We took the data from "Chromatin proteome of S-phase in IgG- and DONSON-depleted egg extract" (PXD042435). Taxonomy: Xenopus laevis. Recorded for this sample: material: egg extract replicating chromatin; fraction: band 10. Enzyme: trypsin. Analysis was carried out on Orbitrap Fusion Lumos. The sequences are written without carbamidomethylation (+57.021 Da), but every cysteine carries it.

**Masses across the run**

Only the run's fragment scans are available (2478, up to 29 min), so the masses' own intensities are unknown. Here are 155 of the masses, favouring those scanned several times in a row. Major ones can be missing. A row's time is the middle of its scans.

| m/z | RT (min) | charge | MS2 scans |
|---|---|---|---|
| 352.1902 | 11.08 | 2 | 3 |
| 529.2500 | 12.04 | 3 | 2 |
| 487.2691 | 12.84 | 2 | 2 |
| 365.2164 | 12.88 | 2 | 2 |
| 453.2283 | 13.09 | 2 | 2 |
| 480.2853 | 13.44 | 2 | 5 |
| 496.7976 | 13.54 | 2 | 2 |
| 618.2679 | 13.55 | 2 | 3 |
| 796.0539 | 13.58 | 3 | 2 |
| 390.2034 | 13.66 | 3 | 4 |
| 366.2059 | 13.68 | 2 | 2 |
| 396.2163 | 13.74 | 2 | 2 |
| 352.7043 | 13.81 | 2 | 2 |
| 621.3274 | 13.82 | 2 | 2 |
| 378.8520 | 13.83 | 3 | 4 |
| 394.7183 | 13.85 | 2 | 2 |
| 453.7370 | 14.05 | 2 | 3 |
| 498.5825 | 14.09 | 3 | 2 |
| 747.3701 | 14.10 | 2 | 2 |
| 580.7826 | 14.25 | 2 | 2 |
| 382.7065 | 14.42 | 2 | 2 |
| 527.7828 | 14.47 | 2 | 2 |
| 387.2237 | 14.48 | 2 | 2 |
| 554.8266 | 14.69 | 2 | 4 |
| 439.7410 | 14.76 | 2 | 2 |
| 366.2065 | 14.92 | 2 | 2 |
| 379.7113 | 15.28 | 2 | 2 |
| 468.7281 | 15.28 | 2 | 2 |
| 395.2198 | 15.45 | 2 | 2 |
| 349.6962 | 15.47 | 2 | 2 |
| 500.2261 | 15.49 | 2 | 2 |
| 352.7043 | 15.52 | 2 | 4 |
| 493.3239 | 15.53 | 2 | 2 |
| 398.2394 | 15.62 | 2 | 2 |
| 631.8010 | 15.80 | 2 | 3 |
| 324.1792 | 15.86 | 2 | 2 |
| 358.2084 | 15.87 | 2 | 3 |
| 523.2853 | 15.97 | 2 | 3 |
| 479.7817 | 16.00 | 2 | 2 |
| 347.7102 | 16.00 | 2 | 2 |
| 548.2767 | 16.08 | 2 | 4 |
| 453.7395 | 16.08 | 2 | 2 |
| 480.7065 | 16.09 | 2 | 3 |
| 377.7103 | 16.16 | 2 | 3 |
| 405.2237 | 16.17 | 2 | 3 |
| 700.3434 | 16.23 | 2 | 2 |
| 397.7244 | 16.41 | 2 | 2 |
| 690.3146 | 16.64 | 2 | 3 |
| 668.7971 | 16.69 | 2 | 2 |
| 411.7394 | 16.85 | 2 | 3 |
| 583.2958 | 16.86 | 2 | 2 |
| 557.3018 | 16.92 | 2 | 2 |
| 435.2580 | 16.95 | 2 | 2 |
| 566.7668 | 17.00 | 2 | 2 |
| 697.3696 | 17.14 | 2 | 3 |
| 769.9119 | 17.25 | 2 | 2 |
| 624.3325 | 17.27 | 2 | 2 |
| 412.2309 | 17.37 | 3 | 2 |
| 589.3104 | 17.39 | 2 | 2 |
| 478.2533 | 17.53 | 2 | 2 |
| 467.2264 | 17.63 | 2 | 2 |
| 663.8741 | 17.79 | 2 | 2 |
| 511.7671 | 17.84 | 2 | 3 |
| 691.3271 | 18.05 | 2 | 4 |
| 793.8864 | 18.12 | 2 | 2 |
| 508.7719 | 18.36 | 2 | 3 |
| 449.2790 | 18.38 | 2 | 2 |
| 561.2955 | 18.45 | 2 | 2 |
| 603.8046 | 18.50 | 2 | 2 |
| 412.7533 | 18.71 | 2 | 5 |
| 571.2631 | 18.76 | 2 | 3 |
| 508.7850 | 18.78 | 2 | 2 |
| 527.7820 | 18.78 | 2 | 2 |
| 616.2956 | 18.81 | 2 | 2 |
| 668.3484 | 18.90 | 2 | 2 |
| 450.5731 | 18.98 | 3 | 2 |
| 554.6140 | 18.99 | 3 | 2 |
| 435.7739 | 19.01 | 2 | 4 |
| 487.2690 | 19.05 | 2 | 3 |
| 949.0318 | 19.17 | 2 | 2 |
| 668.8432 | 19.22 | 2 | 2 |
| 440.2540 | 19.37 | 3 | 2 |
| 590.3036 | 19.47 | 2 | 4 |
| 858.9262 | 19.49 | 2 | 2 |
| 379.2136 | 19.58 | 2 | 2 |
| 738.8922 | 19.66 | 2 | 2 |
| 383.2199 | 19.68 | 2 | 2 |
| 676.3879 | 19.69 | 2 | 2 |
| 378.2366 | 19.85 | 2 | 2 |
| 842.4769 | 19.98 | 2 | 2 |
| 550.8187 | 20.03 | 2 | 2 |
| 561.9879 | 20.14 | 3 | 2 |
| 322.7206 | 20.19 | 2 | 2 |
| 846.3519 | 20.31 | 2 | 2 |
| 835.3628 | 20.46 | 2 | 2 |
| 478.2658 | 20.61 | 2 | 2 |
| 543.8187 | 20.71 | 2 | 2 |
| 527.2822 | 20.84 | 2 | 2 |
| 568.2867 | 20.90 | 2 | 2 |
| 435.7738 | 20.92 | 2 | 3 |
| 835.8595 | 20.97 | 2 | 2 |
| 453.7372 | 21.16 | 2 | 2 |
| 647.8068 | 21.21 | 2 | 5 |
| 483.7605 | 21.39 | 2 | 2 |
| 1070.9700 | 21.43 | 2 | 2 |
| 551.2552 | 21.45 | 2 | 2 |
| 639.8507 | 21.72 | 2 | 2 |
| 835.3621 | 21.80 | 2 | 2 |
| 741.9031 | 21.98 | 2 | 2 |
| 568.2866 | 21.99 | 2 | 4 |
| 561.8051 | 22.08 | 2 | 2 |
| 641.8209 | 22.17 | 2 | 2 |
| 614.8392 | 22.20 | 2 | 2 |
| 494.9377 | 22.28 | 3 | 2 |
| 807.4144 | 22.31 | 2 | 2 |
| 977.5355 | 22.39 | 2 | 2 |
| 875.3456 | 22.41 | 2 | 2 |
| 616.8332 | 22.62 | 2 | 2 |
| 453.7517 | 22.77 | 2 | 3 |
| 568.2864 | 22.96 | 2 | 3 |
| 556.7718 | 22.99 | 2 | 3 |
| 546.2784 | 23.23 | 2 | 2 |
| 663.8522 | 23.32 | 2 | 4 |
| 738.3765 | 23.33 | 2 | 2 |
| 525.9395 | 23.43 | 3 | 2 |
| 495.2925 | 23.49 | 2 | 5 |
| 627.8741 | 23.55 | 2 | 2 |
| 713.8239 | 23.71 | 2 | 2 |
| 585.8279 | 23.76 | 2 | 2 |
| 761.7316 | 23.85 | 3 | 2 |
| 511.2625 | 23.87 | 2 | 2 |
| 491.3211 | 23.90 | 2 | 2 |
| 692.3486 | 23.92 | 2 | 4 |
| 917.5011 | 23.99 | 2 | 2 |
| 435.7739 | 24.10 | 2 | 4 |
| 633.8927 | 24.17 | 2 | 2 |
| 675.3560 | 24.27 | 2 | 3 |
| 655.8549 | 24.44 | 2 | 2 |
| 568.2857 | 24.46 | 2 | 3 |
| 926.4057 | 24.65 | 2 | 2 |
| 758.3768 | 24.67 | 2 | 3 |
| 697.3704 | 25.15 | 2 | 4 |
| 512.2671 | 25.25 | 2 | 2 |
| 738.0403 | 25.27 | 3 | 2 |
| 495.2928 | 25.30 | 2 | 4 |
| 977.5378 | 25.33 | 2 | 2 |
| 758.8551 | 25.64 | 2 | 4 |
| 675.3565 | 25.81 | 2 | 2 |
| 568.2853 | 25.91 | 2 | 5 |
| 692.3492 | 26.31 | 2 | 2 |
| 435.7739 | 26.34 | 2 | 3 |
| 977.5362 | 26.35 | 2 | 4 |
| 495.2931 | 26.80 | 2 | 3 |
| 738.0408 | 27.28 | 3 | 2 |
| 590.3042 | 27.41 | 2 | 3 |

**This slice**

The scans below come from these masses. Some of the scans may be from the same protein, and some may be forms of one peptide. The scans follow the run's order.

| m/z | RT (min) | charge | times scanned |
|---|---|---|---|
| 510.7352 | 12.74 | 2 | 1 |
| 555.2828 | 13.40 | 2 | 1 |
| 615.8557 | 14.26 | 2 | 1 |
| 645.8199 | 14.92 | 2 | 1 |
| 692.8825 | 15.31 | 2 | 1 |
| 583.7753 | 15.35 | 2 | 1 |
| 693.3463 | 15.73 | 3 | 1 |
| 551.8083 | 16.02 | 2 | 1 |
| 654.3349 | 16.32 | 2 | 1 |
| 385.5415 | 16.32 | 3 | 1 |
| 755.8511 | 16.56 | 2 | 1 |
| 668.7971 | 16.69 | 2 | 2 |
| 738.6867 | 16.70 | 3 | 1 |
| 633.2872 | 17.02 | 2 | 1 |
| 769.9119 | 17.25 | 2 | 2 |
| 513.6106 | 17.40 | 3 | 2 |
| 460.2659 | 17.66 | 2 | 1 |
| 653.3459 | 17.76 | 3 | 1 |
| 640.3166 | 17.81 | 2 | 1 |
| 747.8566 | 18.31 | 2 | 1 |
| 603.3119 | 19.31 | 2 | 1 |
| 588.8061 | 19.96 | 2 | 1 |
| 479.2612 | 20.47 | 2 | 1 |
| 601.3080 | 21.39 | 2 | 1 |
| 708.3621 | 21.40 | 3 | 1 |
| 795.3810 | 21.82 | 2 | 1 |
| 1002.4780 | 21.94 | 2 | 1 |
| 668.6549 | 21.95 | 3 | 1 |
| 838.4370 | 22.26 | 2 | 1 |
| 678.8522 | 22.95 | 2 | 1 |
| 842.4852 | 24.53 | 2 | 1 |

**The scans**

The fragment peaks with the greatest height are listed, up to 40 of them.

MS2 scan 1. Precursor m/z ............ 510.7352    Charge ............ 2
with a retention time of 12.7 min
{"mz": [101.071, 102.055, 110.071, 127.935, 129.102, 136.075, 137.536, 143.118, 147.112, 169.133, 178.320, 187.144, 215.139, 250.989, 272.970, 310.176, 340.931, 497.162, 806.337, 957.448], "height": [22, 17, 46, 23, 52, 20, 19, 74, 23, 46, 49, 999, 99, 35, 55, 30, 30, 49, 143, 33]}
Peptide: TIDDEHYK (50%)
Protein: Replication protein A 32 kDa subunit-A (rpa2-a, Q6IP18) (or a close relative), if the peptide is right
Peak identities:
102.06: Imm-E
110.07: Imm-H
129.10: y1-H2O
136.08: Imm-Y
147.11: y1
187.14: a2
215.14: b2
310.18: y2
497.16: internal-DDEH
806.34: y6

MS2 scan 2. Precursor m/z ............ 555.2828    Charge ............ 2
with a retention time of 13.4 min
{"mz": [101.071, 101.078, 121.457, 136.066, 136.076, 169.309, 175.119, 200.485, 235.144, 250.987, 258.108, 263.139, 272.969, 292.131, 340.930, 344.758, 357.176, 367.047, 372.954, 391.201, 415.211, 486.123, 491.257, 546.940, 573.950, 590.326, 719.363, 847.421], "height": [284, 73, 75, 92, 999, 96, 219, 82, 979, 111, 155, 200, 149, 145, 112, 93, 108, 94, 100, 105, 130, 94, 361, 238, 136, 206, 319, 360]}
Peptide: VYQEVSQTR (99%)
Protein: Uncharacterized protein LOC495425 isoform X1 (mlf2.S, A0A8J0T501)
Peak identities:
101.07: Imm-Q
136.08: Imm-Y
175.12: y1
235.14: a2
258.11: internal-QE
263.14: b2
292.13: internal-YQ
357.18: internal-QEV
391.20: b3
415.21: y7-H2O^2
491.26: y4
590.33: y5
719.36: y6
847.42: y7

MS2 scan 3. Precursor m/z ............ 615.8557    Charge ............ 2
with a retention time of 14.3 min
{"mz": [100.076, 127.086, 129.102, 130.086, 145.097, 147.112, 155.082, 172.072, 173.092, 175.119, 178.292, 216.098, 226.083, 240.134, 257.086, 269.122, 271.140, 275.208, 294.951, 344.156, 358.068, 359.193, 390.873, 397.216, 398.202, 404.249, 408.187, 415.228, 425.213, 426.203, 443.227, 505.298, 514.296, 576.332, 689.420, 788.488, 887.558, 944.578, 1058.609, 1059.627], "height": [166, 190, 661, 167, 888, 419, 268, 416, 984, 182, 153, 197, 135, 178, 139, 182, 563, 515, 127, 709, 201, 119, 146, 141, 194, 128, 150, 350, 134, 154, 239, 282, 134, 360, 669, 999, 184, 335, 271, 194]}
Peptide: ATNGVVLATEKK (99%)
Protein: Proteasome subunit alpha type-2 (psma2, P24495)
Peak identities:
129.10: y1-H2O
130.09: y1-NH3
145.10: a2
147.11: y1
155.08: b2-H2O
172.07: internal-NG
173.09: b2
216.10: internal-TN
269.12: b3-H2O
271.14: internal-NGV
275.21: y2
344.16: b4
359.19: internal-TEK
404.25: y3
415.23: a5
425.21: b5-H2O
426.20: b5-NH3
443.23: b5
505.30: y4
576.33: y5
689.42: y6
788.49: y7
887.56: y8
944.58: y9
1058.61: y10

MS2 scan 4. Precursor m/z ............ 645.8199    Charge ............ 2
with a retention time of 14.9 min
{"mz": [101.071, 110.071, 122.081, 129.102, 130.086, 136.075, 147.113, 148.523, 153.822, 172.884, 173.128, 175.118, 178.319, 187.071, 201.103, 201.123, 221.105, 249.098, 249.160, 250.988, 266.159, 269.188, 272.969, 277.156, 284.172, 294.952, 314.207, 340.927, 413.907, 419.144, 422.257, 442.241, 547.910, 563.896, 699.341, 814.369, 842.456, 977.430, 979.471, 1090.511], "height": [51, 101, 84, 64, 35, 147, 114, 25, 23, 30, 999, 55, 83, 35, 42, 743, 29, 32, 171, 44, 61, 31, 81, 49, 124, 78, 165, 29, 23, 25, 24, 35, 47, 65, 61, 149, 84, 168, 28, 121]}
Peptide: SILYDEQSAHK (99%)
Protein: Proteasome subunit alpha type-2 (psma2, P24495)
Peak identities:
101.07: Imm-Q
110.07: Imm-H
129.10: y1-H2O
130.09: y1-NH3
136.08: Imm-Y
147.11: y1
173.13: a2
201.12: b2
249.16: internal-LY-CO
266.16: y2-H2O
277.16: internal-LY
284.17: y2
314.21: b3
442.24: y4
699.34: y6
814.37: y7
977.43: y8
1090.51: y9

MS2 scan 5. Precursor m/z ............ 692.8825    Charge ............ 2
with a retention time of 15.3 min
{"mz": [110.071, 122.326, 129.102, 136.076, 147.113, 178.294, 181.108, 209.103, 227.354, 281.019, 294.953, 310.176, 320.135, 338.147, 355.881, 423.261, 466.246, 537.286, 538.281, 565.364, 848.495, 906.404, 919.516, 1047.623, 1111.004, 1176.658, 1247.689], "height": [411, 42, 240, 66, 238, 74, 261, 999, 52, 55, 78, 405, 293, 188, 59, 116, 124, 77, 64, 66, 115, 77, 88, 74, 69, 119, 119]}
Peptide: HAEKAPTNILYK (99%)
Protein: Replication protein A 32 kDa subunit-A (rpa2-a, Q6IP18) (or a close relative)
Peak identities:
110.07: Imm-H
129.10: y1-H2O
136.08: Imm-Y
147.11: y1
181.11: a2
209.10: b2
310.18: y2
320.14: b3-H2O
338.15: b3
423.26: y3
466.25: b4
537.29: b5
848.50: y7
919.52: y8
1047.62: y9
1176.66: y10
1247.69: y11

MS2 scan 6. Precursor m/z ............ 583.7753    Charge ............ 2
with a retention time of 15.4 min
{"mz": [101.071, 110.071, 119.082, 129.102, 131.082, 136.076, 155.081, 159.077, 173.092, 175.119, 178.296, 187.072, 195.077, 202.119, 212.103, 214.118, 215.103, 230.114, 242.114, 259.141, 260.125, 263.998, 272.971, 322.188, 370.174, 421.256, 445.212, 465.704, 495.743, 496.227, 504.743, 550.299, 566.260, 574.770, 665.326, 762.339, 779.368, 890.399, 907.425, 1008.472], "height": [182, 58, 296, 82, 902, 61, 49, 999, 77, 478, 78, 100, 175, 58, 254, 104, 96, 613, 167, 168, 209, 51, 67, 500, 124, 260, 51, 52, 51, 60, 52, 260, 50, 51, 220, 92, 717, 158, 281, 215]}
Peptide: SATQNDEVFR (99%)
Protein: Replication protein A 32 kDa subunit-A (rpa2-a, Q6IP18) (or a close relative)
Peak identities:
101.07: Imm-Q
131.08: a2
155.08: internal-AT-H2O
159.08: b2
173.09: internal-AT
175.12: y1
202.12: internal-TQ-CO
212.10: internal-TQ-H2O
230.11: internal-TQ
242.11: b3-H2O
260.13: b3
322.19: y2
370.17: b4-H2O
421.26: y3
445.21: y7-H2O^2
496.23: y8-NH3^2
504.74: y8^2
550.30: y4
574.77: precursor-H2O^2
665.33: y5
762.34: y6-NH3
779.37: y6
890.40: y7-NH3
907.43: y7
1008.47: y8

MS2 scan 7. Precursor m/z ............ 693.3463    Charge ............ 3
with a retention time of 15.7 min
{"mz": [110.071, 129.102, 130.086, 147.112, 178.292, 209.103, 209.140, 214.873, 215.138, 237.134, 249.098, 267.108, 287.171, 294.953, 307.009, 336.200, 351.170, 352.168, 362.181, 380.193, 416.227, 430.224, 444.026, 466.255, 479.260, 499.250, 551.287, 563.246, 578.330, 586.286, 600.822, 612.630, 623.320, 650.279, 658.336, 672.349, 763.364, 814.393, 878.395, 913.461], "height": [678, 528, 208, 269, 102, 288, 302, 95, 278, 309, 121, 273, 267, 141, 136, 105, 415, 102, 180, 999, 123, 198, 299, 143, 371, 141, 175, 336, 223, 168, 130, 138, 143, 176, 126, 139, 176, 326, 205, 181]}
Peptide: LEHVVKEEHVDISPDGM[Oxidation]K (99%)
Protein: Activator 1 subunit 5 (rfc5.S, Q6GQ59)
Peak identities:
110.07: Imm-H
129.10: y1-H2O
130.09: y1-NH3
147.11: y1
209.14: internal-HV-CO
215.14: a2
237.13: internal-HV
249.10: internal-EH-H2O
267.11: internal-EH
287.17: y3-CH4SO
336.20: internal-HVV
351.17: y3
362.18: b3-H2O
380.19: b3
479.26: b4
499.25: y5-CH4SO
551.29: b9^2
563.25: y5
578.33: b5
586.29: y6-CH4SO
600.82: b10^2
650.28: y6
658.34: b11^2
763.36: y7
814.39: y8-CH4SO
878.40: y8
913.46: y9-CH4SO

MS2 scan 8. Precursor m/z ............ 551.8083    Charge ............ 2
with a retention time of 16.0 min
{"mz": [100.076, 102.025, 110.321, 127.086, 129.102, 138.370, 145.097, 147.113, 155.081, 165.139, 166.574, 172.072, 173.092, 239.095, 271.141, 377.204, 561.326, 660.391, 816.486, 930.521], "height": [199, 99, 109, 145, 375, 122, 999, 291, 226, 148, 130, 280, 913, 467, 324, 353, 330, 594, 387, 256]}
Compared with scan 3, this peptide measures about 128.09 Da lighter. Shared peaks include scan 3's b2 and y1. Shifted by that mass: scan 3's y4 to 377.20 (y3 here), y6 to 561.33 (y5 here), y7 to 660.39 (y6 here), y9 to 816.49 (y8 here), y10 to 930.52 (y9 here).
Peptide: ATNGVVLATEK (99%)
Protein: Proteasome subunit alpha type-2 (psma2, P24495)
Peak identities:
129.10: y1-H2O
145.10: a2
147.11: y1
155.08: b2-H2O
172.07: internal-NG
173.09: b2
271.14: internal-NGV
377.20: y3
561.33: y5
660.39: y6
816.49: y8
930.52: y9

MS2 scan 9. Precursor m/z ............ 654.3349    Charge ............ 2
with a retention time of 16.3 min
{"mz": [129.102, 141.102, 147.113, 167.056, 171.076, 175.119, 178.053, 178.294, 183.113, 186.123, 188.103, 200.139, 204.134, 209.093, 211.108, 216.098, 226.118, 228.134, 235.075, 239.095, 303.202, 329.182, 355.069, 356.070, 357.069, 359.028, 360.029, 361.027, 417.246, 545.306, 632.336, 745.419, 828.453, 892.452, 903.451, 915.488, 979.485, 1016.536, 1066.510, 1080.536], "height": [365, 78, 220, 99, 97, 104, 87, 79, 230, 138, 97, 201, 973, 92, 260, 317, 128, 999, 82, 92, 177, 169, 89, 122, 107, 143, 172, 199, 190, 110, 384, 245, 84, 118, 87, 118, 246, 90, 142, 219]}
Peptide: INTSM[Oxidation]LSQNVGK (99%)
Protein: LOC495401 protein (rpa3.L, Q5U510)
Peak identities:
129.10: y1-H2O
147.11: y1
186.12: y2-H2O
188.10: internal-NT-CO
200.14: a2
204.13: y2
211.11: b2-NH3
216.10: internal-NT
228.13: b2
235.08: internal-SM[Oxidation]
303.20: y3
329.18: b3
417.25: y4
545.31: y5
632.34: y6
745.42: y7
828.45: y8-CH4SO
892.45: y8
915.49: y9-CH4SO
979.49: y9
1016.54: y10-CH4SO
1080.54: y10

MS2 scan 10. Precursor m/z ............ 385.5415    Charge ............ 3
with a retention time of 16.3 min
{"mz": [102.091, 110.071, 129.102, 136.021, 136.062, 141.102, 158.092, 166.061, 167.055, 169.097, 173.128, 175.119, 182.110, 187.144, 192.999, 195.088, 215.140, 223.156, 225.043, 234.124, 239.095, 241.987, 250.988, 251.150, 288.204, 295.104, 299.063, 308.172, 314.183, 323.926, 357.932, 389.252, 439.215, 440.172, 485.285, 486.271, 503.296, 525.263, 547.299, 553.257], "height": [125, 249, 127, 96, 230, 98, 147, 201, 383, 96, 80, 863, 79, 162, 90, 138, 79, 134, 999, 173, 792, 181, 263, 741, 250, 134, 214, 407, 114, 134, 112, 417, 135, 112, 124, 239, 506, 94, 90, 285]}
Peptide: LHGMNVNTIR (99%)
Protein: Replication protein A 32 kDa subunit-A (rpa2-a, Q6IP18)
Peak identities:
110.07: Imm-H
158.09: y1-NH3
175.12: y1
187.14: internal-TI-CO
195.09: internal-HG
215.14: internal-TI
223.16: a2
251.15: b2
288.20: y2
308.17: b3
389.25: y3
439.22: b4
440.17: internal-HGMN
485.29: y4-H2O
486.27: y4-NH3
503.30: y4
525.26: a5
553.26: b5

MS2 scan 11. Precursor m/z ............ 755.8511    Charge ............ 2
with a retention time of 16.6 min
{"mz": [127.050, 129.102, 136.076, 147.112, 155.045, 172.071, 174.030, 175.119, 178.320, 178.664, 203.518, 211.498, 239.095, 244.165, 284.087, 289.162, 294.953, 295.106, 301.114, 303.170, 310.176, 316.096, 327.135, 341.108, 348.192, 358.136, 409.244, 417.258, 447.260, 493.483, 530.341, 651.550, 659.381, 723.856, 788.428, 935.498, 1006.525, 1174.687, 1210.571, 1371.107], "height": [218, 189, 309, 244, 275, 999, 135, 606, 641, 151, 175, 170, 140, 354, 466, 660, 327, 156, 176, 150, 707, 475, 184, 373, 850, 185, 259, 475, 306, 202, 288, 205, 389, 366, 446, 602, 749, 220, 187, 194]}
Peptide: GNEGM[Oxidation]AFEELKNR (99%)
Protein: Replication protein A 32 kDa subunit-A (rpa2-a, Q6IP18) (or a close relative)
Peak identities:
155.05: b2-NH3
172.07: b2
175.12: y1
284.09: b3-NH3
289.16: y2
301.11: b3
341.11: b4-NH3
358.14: b4
417.26: y3
530.34: y4
659.38: y5
723.86: precursor-CH4SO^2
788.43: y6
935.50: y7
1006.53: y8
1210.57: y10

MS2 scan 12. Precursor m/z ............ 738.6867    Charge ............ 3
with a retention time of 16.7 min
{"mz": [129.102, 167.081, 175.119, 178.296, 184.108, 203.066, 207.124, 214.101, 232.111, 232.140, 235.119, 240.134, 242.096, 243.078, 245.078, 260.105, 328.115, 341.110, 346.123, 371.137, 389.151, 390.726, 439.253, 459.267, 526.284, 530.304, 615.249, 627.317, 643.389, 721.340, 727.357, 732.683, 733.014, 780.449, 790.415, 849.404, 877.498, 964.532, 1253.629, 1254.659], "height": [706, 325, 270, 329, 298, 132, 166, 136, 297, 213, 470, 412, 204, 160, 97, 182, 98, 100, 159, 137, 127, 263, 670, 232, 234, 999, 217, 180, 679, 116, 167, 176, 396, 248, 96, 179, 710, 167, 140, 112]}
Peptide: QMEKDETVSDSSPHIANIGR (99%)
Protein: F-actin-capping protein subunit beta (XELAEV_18036419mg, A0A974HD07)
Peak identities:
175.12: y1
203.07: internal-SD
207.12: internal-PH-CO
232.11: a2
232.14: y2
235.12: internal-PH
242.10: b2-H2O
243.08: b2-NH3
245.08: internal-DE
260.11: b2
328.12: internal-DET-H2O
346.12: internal-DET
371.14: b3-H2O
389.15: b3
390.73: y7^2
439.25: y8^2
459.27: y4
526.28: y10^2
530.30: y5
615.25: b5-NH3
627.32: y12^2
643.39: y6
732.68: precursor-H2O^3
733.01: precursor-NH3^3
780.45: y7
849.40: y16^2
877.50: y8
964.53: y9
1253.63: y12

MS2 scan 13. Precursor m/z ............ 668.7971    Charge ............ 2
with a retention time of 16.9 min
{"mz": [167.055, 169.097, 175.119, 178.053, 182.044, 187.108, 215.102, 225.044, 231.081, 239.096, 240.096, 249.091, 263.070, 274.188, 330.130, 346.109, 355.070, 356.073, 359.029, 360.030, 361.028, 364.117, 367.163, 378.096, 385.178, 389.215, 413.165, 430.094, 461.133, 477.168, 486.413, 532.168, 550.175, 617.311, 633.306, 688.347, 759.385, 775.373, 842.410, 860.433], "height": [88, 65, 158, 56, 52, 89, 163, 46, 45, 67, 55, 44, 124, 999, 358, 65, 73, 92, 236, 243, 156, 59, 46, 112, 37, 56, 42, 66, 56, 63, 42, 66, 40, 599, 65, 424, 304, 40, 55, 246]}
Peptide: VDDM[Oxidation]TAAPMDVR (99%)
Protein: Replication protein A 32 kDa subunit-A (rpa2-a, Q6IP18) (or a close relative)
Peak identities:
169.10: internal-AP
175.12: y1
187.11: a2
215.10: b2
231.08: internal-M[Oxidation]T-H2O
249.09: internal-M[Oxidation]T
263.07: internal-DM[Oxidation]
274.19: y2
330.13: b3
346.11: internal-DM[Oxidation]T-H2O
364.12: internal-DM[Oxidation]T
378.10: internal-DDM[Oxidation]
389.22: y3
413.17: b4-CH4SO
477.17: b4
617.31: y5
688.35: y6
759.39: y7
842.41: y8-H2O
860.43: y8

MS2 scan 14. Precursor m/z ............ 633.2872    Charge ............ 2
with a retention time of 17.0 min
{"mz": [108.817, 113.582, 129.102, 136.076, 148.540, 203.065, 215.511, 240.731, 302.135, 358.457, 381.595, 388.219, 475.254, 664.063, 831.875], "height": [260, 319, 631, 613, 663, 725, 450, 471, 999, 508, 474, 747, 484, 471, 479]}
Peptide: SDVYYYSPSGK (90%)
Protein: Methyl-CpG binding protein MBD3 (MBD3, Q9PUM9)
Peak identities:
129.10: y1-H2O
136.08: Imm-Y
203.07: b2
302.14: b3
388.22: y4
475.25: y5

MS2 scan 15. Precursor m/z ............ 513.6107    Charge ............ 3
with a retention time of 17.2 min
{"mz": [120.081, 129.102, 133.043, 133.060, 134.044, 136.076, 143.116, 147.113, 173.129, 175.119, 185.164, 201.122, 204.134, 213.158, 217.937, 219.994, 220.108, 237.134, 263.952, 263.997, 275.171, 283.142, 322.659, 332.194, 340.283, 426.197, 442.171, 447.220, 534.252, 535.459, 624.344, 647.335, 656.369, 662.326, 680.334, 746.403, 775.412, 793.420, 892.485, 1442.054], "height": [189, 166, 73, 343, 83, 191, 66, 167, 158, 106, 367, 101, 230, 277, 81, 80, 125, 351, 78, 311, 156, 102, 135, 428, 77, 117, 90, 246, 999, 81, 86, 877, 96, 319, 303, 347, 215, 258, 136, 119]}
Peptide: VHPTGTSIVLSDGAGK (99%)
Protein: LOC495401 protein (rpa3.L, Q5U510)
Peak identities:
129.10: y1-H2O
147.11: y1
173.13: internal-SI-CO
185.16: internal-IV-CO
201.12: internal-SI
204.13: y2
213.16: internal-IV
237.13: b2
275.17: y3
332.19: y4
447.22: y5
534.25: y6
647.34: y7
662.33: b7-H2O
680.33: b7
746.40: y8
775.41: b8-H2O
793.42: b8
892.49: b9

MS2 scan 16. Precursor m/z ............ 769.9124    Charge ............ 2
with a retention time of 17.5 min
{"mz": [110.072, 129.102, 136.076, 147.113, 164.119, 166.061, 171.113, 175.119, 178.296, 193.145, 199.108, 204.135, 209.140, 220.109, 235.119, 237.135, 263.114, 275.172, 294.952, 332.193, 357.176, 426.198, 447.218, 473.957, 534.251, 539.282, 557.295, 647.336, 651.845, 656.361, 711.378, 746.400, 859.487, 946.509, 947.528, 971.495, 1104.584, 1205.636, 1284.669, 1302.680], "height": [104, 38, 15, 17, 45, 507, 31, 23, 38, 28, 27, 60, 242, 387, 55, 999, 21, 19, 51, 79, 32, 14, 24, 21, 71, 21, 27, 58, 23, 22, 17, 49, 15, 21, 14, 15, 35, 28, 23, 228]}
The same neutral mass as scan 15, at another charge and at about the same time. Recurring here: that scan's y1, y2, y3, y4, y5, y6, y7 and y8.
Peptide: VHPTGTSIVLSDGAGK (99%)
Protein: LOC495401 protein (rpa3.L, Q5U510)
Peak identities:
110.07: Imm-H
129.10: y1-H2O
147.11: y1
171.11: internal-PT-CO
199.11: internal-PT
204.14: y2
209.14: a2
235.12: internal-HP
237.14: b2
275.17: y3
332.19: y4
357.18: internal-PTGT
447.22: y5
534.25: y6
557.30: internal-PTGTSI
647.34: y7
651.85: y14^2
711.38: y15-H2O^2
746.40: y8
859.49: y9
946.51: y10
1104.58: y12
1205.64: y13
1284.67: y14-H2O
1302.68: y14

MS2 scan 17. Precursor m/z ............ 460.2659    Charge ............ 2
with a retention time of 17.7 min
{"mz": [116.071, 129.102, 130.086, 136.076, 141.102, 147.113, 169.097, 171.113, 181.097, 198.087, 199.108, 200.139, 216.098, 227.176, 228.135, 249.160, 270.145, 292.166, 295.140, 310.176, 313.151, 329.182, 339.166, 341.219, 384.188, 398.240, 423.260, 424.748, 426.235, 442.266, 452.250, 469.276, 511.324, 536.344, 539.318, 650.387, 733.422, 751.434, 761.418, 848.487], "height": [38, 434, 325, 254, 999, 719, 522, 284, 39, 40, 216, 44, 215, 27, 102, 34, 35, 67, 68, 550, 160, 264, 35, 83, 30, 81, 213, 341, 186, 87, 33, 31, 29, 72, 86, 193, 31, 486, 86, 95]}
Compared with scan 5, this peptide measures about 465.23 Da lighter. The peaks in common include scan 5's y1, y2, y3 and y7.
Peptide: APTNILYK (99%)
Protein: Replication protein A 32 kDa subunit-A (rpa2-a, Q6IP18) (or a close relative)
Peak identities:
129.10: y1-H2O
130.09: y1-NH3
136.08: Imm-Y
141.10: a2
147.11: y1
169.10: b2
171.11: internal-PT-CO
181.10: internal-PT-H2O
198.09: internal-TN-H2O
199.11: internal-PT
200.14: internal-NI-CO
216.10: internal-TN
227.18: internal-IL
228.14: internal-NI
270.15: b3
292.17: y2-H2O
295.14: internal-PTN-H2O
310.18: y2
313.15: internal-PTN
329.18: internal-TNI
341.22: internal-NIL
384.19: b4
423.26: y3
424.75: y7^2
426.24: internal-PTNI
442.27: internal-TNIL
536.34: y4
539.32: internal-PTNIL
650.39: y5
733.42: y6-H2O
751.43: y6
848.49: y7

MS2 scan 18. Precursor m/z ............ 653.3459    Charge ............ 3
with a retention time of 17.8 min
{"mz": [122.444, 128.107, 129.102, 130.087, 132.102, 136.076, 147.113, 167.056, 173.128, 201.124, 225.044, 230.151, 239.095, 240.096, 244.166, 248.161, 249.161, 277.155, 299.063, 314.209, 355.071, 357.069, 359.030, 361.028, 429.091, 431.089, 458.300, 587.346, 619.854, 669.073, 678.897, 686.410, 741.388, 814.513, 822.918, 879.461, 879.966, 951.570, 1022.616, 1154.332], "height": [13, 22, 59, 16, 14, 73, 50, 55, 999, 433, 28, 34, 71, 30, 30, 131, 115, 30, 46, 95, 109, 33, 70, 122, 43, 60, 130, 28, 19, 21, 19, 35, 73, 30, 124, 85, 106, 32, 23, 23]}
Against scan 4, this peptide measures about 667.39 Da heavier. Shared peaks include that scan's b2, b3 and y1. Shifted by that mass: scan 4's y2 to 951.57 (y8 here).
Peptide: SILYDEQSAHKVEPITK (99%)
Protein: Proteasome subunit alpha type-2 (psma2, P24495)
Peak identities:
129.10: y1-H2O
130.09: y1-NH3
136.08: Imm-Y
147.11: y1
173.13: a2
201.12: b2
230.15: y2-H2O
248.16: y2
249.16: internal-LY-CO
277.16: internal-LY
314.21: b3
458.30: y4
587.35: y5
686.41: y6
741.39: y13^2
814.51: y7
822.92: y14^2
879.46: y15^2
879.97: y15^2 isotope
951.57: y8
1022.62: y9

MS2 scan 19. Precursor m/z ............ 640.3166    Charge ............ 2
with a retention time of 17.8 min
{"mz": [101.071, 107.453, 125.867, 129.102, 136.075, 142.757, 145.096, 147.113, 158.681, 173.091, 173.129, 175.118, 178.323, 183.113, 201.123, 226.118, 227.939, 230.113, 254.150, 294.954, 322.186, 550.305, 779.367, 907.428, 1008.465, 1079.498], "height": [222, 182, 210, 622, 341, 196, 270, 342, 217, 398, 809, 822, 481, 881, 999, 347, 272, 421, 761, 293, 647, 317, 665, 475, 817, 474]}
Relative to scan 6, the neutral mass is about 113.08 Da heavier. The peaks in common include scan 6's y1, y2, y4, y6, y7 and y8.
Peptide: LSATQNDEVFR (99%)
Protein: Replication protein A 32 kDa subunit-A (rpa2-a, Q6IP18) (or a close relative)
Peak identities:
101.07: Imm-Q
145.10: internal-AT-CO
173.09: internal-AT
173.13: a2
175.12: y1
183.11: b2-H2O
201.12: b2
230.11: internal-TQ
254.15: b3-H2O
322.19: y2
550.31: y4
779.37: y6
907.43: y7
1008.47: y8
1079.50: y9

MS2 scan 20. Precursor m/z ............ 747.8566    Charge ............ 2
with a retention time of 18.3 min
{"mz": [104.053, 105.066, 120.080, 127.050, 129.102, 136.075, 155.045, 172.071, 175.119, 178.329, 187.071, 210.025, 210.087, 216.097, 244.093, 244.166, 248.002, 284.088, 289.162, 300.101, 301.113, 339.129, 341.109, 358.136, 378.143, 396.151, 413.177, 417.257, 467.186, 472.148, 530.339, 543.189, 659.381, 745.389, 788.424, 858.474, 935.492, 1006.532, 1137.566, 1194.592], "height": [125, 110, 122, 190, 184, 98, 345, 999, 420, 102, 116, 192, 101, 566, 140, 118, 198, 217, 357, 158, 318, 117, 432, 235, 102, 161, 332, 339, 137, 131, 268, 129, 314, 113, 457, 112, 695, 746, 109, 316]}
Relative to scan 11, the neutral mass is about 15.99 Da lighter. Shared peaks include scan 11's y1, y2, y3, y4, y5, y6, y7 and y8. Shifted by that mass: that scan's y10 to 1194.59.
Peptide: GNEGMAFEELKNR (99%)
Protein: Replication protein A 32 kDa subunit-A (rpa2-a, Q6IP18) (or a close relative)
Peak identities:
104.05: Imm-M
120.08: Imm-F
155.05: b2-NH3
172.07: b2
175.12: y1
187.07: internal-EG
216.10: internal-NE-CO
244.09: internal-NE
284.09: b3-NH3
289.16: y2
301.11: b3
341.11: b4-NH3
358.14: b4
417.26: y3
472.15: b5-NH3
530.34: y4
543.19: b6-NH3
659.38: y5
788.42: y6
935.49: y7
1006.53: y8
1137.57: y9
1194.59: y10

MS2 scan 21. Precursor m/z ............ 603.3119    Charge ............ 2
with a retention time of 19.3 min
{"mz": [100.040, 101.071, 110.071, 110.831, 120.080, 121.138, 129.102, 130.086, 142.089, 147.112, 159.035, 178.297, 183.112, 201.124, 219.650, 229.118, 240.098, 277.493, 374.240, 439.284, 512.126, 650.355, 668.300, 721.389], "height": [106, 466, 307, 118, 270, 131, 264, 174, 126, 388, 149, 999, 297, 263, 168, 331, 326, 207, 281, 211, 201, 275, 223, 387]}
Peptide: LDQQAFENIK (99%)
Protein: Borealin (cdca8, Q3KPK4)
Peak identities:
101.07: Imm-Q
120.08: Imm-F
129.10: y1-H2O
130.09: y1-NH3
147.11: y1
201.12: a2
229.12: b2
374.24: y3
650.36: y5
721.39: y6

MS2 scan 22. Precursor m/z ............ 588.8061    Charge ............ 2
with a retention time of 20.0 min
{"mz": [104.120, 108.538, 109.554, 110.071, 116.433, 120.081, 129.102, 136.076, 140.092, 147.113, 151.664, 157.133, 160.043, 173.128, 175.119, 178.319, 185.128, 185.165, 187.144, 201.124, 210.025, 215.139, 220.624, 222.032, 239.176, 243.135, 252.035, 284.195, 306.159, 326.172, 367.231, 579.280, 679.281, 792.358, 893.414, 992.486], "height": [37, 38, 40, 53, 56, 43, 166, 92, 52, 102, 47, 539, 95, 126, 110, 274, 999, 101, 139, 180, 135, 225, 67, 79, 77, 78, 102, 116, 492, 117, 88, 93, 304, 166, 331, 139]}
Peptide: ALVTLSNGDMR (99%)
Protein: Activator 1 subunit 5 (rfc5.S, Q6GQ59)
Peak identities:
157.13: a2
173.13: internal-VT-CO
175.12: y1
185.13: b2
187.14: internal-TL-CO
201.12: internal-VT
215.14: internal-TL
284.20: b3
306.16: y2
367.23: b4-H2O
679.28: y6
792.36: y7
893.41: y8
992.49: y9

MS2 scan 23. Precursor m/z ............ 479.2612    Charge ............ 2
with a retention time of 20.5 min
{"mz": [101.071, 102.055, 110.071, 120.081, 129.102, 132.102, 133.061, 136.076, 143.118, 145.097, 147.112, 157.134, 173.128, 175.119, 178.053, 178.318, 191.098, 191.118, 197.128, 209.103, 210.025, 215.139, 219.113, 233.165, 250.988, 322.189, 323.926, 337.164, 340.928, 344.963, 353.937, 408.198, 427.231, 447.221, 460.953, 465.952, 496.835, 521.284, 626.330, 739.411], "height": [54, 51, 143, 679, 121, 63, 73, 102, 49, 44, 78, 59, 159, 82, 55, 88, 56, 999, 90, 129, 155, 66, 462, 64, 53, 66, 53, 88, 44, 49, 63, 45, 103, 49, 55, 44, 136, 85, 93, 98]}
Peptide: AFLAQHASL (95%)
Protein: Transcription and mRNA export factor ENY2 (eny2, Q3KPT5)
Peak identities:
101.07: Imm-Q
110.07: Imm-H
120.08: Imm-F
132.10: y1
191.12: a2
209.10: internal-HA
219.11: b2
337.16: internal-AQH
408.20: internal-AQHA
427.23: y4
626.33: y6
739.41: y7

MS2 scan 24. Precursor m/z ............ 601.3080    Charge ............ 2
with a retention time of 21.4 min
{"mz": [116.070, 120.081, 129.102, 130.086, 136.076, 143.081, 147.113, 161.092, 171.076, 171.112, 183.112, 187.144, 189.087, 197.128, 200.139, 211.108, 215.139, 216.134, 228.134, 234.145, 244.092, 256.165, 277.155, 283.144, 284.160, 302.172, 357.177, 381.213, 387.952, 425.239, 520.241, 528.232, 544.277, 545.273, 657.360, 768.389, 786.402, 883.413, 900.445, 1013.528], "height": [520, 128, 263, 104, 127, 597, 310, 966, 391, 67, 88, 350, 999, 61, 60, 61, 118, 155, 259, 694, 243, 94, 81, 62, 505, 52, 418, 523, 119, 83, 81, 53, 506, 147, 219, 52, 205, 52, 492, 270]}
Peptide: STLNEIYFSK (99%)
Protein: F-actin-capping protein subunit beta (XELAEV_18036419mg, A0A974HD07)
Peak identities:
120.08: Imm-F
129.10: y1-H2O
130.09: y1-NH3
136.08: Imm-Y
147.11: y1
161.09: a2
171.08: b2-H2O
187.14: internal-TL-CO
189.09: b2
197.13: internal-TL-H2O
200.14: internal-LN-CO
215.14: internal-TL
216.13: y2-H2O
228.13: internal-LN
234.15: y2
244.09: internal-NE
277.16: internal-IY
284.16: b3-H2O
302.17: b3
357.18: internal-LNE
381.21: y3
520.24: internal-NEIY
528.23: b5-NH3
544.28: y4
657.36: y5
768.39: y6-H2O
786.40: y6
883.41: y7-NH3
900.45: y7
1013.53: y8

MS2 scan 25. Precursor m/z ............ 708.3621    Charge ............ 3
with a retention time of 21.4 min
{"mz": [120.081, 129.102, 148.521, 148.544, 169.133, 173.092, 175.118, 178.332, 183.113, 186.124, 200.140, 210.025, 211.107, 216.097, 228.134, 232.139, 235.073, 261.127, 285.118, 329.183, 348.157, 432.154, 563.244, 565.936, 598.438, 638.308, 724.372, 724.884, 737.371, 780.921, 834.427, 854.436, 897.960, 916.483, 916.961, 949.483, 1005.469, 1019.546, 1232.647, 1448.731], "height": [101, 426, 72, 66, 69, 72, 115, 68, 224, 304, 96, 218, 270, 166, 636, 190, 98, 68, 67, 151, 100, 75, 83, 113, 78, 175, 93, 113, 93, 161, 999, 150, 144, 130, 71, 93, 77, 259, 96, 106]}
Compared with scan 9, the neutral mass is about 815.41 Da heavier. The peaks in common include that scan's b2 and b3. Moved by the same mass: that scan's y2 to 1019.55 (y9 here), y4 to 1232.65 (y11 here).
Peptide: INTSM[Oxidation]LSQNVGKPVCFVGR (99%)
Protein: LOC495401 protein (rpa3.L, Q5U510)
Peak identities:
120.08: Imm-F
175.12: y1
186.12: internal-GK
200.14: a2
211.11: b2-NH3
216.10: internal-NT
228.13: b2
232.14: y2
235.07: internal-SM[Oxidation]
261.13: internal-M[Oxidation]L
329.18: b3
348.16: internal-SM[Oxidation]L
563.24: b5
638.31: y5
724.37: y13^2
737.37: y6
780.92: y14^2
834.43: y7
854.44: y15^2
897.96: y16^2
1005.47: b9
1019.55: y9
1232.65: y11

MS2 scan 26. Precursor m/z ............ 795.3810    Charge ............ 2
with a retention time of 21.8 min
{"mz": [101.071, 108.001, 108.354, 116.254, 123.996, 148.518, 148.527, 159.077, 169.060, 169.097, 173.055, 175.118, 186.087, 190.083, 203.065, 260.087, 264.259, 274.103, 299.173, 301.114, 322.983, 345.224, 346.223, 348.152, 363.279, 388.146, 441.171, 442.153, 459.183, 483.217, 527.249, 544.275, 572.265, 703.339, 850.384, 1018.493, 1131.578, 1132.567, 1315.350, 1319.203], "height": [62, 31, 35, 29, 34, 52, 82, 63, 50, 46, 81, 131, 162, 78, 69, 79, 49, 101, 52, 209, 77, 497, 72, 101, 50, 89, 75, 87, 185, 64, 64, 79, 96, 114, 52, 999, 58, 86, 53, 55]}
Peptide: ASDGQLPAFNEDGIR (99%)
Protein: DNA replication complex GINS protein PSF1 (gins1, Q7ZT47)
Peak identities:
101.07: Imm-Q
159.08: b2
169.10: internal-PA
173.06: internal-DG
175.12: y1
186.09: internal-GQ
203.07: internal-SD
260.09: internal-SDG
274.10: b3
299.17: internal-GQL
301.11: internal-DGQ
345.22: y3
388.15: internal-SDGQ
441.17: b5-H2O
442.15: b5-NH3
459.18: b5
544.28: a6
572.27: b6
703.34: y6
1018.49: y9
1131.58: y10

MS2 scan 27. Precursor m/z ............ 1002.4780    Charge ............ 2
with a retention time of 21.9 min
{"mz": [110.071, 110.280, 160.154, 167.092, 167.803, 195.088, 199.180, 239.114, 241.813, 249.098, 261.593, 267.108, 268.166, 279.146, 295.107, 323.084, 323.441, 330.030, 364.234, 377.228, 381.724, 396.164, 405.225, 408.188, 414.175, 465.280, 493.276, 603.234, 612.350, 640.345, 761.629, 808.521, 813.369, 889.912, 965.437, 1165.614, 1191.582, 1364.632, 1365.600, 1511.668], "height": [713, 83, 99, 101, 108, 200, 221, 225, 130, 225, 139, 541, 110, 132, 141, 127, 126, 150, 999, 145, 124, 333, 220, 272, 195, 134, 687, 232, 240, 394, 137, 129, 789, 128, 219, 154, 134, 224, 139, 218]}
Peptide: IIHEFPQYYPIGHSSSE (90%)
Protein: LOC495401 protein (rpa3.L, Q5U510)
Peak identities:
110.07: Imm-H
167.09: internal-GH-CO
195.09: internal-GH
199.18: a2
239.11: internal-HE-CO
249.10: internal-HE-H2O
267.11: internal-HE
268.17: internal-PIG
364.23: b3
396.16: internal-HEF-H2O
405.23: internal-PIGH
414.18: internal-HEF
465.28: a4
493.28: b4
603.23: y6
612.35: a5
640.35: b5
813.37: y8
1191.58: b9
1511.67: y13

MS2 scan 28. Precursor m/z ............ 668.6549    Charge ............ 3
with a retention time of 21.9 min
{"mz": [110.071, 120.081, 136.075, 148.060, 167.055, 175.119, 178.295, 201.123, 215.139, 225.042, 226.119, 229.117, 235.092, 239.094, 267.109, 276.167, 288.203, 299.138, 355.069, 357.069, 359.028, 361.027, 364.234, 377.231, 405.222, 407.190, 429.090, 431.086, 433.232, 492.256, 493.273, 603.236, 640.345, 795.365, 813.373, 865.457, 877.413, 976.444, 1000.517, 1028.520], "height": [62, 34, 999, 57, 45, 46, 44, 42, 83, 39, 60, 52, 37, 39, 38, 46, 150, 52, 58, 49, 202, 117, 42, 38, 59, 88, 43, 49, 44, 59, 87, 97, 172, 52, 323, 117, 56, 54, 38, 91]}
The same neutral mass as scan 27, at another charge and at about the same time. The peaks in common include scan 27's b3, b4, b5, y6 and y8.
Peptide: IIHEFPQYYPIGHSSSE (99%)
Protein: LOC495401 protein (rpa3.L, Q5U510)
Peak identities:
110.07: Imm-H
120.08: Imm-F
136.08: Imm-Y
148.06: y1
226.12: internal-PQ
235.09: y2
267.11: internal-HE
364.23: b3
405.22: internal-PIGH
407.19: y8^2
433.23: b7^2
492.26: internal-PIGHS
493.27: b4
603.24: y6
640.35: b5
795.37: y8-H2O
813.37: y8
865.46: b7
976.44: y9
1028.52: b8

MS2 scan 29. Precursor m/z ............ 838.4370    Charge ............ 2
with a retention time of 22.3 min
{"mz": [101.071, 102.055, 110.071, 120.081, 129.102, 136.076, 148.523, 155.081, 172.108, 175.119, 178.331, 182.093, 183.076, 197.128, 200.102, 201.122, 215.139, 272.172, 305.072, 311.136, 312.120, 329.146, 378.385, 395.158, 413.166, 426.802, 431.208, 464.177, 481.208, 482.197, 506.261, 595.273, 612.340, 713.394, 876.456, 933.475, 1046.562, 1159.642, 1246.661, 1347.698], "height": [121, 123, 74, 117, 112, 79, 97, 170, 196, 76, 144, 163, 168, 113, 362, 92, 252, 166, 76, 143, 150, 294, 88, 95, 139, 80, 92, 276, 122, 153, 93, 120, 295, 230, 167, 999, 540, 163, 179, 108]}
Peptide: QAETSLLGYTPAATPR (99%)
Protein: Borealin (cdca8, Q3KPK4)
Peak identities:
101.07: a1
102.06: Imm-E
136.08: Imm-Y
172.11: a2
175.12: y1
182.09: b2-H2O
183.08: b2-NH3
200.10: b2
201.12: internal-SL
272.17: y2
311.14: b3-H2O
312.12: b3-NH3
329.15: b3
413.17: b4-NH3
612.34: y6
713.39: y7
876.46: y8
933.48: y9
1046.56: y10
1159.64: y11
1246.66: y12

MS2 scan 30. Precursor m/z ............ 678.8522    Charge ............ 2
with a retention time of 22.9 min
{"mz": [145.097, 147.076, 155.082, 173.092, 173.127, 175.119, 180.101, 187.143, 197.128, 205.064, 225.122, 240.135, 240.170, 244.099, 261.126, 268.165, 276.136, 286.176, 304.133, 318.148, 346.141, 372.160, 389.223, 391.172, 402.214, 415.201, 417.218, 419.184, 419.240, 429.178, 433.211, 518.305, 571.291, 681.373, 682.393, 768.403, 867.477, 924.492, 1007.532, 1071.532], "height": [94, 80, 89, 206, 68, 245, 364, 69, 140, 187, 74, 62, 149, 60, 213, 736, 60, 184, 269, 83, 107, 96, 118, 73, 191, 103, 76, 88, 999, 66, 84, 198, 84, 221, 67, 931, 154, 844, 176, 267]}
Peptide: ATIM[Oxidation]GVSYVPFR (99%)
Protein: LOC495401 protein (rpa3.L, Q5U510)
Peak identities:
145.10: a2
155.08: b2-H2O
173.09: b2
175.12: y1
197.13: internal-VP
205.06: internal-M[Oxidation]G
261.13: internal-IM[Oxidation]
268.17: b3-H2O
286.18: b3
304.13: internal-M[Oxidation]GV
318.15: internal-IM[Oxidation]G
402.21: y3-NH3
415.20: b4-H2O
417.22: internal-IM[Oxidation]GV
419.24: y3
433.21: b4
518.31: y4
571.29: b6-H2O
681.37: y5
768.40: y6
867.48: y7
924.49: y8
1007.53: y9-CH4SO
1071.53: y9

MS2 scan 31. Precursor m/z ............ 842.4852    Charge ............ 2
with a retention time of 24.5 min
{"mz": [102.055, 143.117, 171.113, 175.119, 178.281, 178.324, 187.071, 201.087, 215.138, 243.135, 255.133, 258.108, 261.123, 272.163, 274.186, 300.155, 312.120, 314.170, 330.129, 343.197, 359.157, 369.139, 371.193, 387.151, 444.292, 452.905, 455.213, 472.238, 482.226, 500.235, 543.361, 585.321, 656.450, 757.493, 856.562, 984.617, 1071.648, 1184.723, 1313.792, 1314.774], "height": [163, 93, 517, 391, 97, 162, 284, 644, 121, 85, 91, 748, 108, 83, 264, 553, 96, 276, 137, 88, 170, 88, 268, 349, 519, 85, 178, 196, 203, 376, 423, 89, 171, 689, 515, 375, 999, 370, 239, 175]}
Peptide: IGEAELSQVTIVGIVR (99%)
Protein: Replication protein A 32 kDa subunit-A (rpa2-a, Q6IP18)
Peak identities:
102.06: Imm-E
143.12: a2
171.11: b2
175.12: y1
187.07: internal-GE
201.09: internal-EA
215.14: internal-TI
243.14: internal-EL
258.11: internal-GEA
272.16: a3
274.19: y2
300.16: b3
312.12: internal-EAE-H2O
314.17: internal-AEL
330.13: internal-EAE
343.20: a4
371.19: b4
387.15: internal-GEAE
444.29: y4
472.24: a5
482.23: b5-H2O
500.24: b5
543.36: y5
656.45: y6
757.49: y7
856.56: y8
984.62: y9
1071.65: y10
1184.72: y11

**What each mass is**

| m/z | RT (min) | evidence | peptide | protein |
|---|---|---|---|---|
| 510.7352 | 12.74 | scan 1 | TIDDEHYK (uncertain) | rpa2-a (or a close relative), if the peptide is right |
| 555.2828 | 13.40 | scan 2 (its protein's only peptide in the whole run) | VYQEVSQTR | mlf2.S (rests on one peptide) |
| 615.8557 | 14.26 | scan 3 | ATNGVVLATEKK | psma2 |
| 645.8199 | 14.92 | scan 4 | SILYDEQSAHK | psma2 |
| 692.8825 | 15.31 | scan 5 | HAEKAPTNILYK | rpa2-a (or a close relative) |
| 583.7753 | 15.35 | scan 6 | SATQNDEVFR | rpa2-a (or a close relative) |
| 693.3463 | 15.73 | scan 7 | LEHVVKEEHVDISPDGM[Oxidation]K | rfc5.S |
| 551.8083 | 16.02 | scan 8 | ATNGVVLATEK | psma2 |
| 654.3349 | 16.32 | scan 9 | INTSM[Oxidation]LSQNVGK | rpa3.L |
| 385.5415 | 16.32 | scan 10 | LHGMNVNTIR | rpa2-a |
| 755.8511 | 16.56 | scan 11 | GNEGM[Oxidation]AFEELKNR | rpa2-a (or a close relative) |
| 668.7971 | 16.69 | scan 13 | VDDM[Oxidation]TAAPMDVR | rpa2-a (or a close relative) |
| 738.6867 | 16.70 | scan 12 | QMEKDETVSDSSPHIANIGR | F-actin-capping protein subunit beta (A0A974HD07) |
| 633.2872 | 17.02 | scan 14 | SDVYYYSPSGK | MBD3 |
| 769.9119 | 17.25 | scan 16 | VHPTGTSIVLSDGAGK | rpa3.L |
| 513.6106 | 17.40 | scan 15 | VHPTGTSIVLSDGAGK | rpa3.L |
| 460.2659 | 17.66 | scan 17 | APTNILYK | rpa2-a (or a close relative) |
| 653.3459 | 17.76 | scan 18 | SILYDEQSAHKVEPITK | psma2 |
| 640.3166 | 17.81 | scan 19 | LSATQNDEVFR | rpa2-a (or a close relative) |
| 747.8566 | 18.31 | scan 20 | GNEGMAFEELKNR | rpa2-a (or a close relative) |
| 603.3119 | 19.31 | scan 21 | LDQQAFENIK | cdca8 |
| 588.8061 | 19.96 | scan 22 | ALVTLSNGDMR | rfc5.S |
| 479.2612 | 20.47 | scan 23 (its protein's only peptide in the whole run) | AFLAQHASL | eny2 (rests on one peptide) |
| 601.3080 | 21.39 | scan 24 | STLNEIYFSK | F-actin-capping protein subunit beta (A0A974HD07) |
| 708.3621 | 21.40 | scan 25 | INTSM[Oxidation]LSQNVGKPVCFVGR | rpa3.L |
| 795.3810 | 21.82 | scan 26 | ASDGQLPAFNEDGIR | gins1 |
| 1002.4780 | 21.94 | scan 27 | IIHEFPQYYPIGHSSSE | rpa3.L |
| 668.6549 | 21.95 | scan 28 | IIHEFPQYYPIGHSSSE | rpa3.L |
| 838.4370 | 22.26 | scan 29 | QAETSLLGYTPAATPR | cdca8 |
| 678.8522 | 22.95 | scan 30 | ATIM[Oxidation]GVSYVPFR | rpa3.L |
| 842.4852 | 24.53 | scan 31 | IGEAELSQVTIVGIVR | rpa2-a |

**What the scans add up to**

- Scans 3, 4, 8 and 18: 4 peptides of Proteasome subunit alpha type-2 (psma2, P24495). These scans cover residues 40-51 and 54-70 of its 234 residues.
- Scans 5, 6, 10, 11, 13, 17, 19, 20 and 31: 8 peptides of Replication protein A 32 kDa subunit-A (rpa2-a, Q6IP18). These scans cover residues 58-108 and 227-249 of its 276 residues. 6 of the peptides could also come from a close relative. Scan 1 may belong here too.
- Scans 7 and 22: 2 peptides of Activator 1 subunit 5 (rfc5.S, Q6GQ59). These scans cover residues 181-209 of its 335 residues.
- Scans 9, 15, 16, 25, 27, 28 and 30: 5 peptides of LOC495401 protein (rpa3.L, Q5U510). These scans cover residues 12-30, 34-49, 77-88 and 105-121 of its 121 residues.
- Scans 12 and 24: 2 peptides of F-actin-capping protein subunit beta (XELAEV_18036419mg, A0A974HD07). These scans cover residues 184-203 and 214-223 of its 260 residues.
- Scans 21 and 29: 2 peptides of Borealin (cdca8, Q3KPK4). These scans cover residues 179-194 and 257-266 of its 280 residues.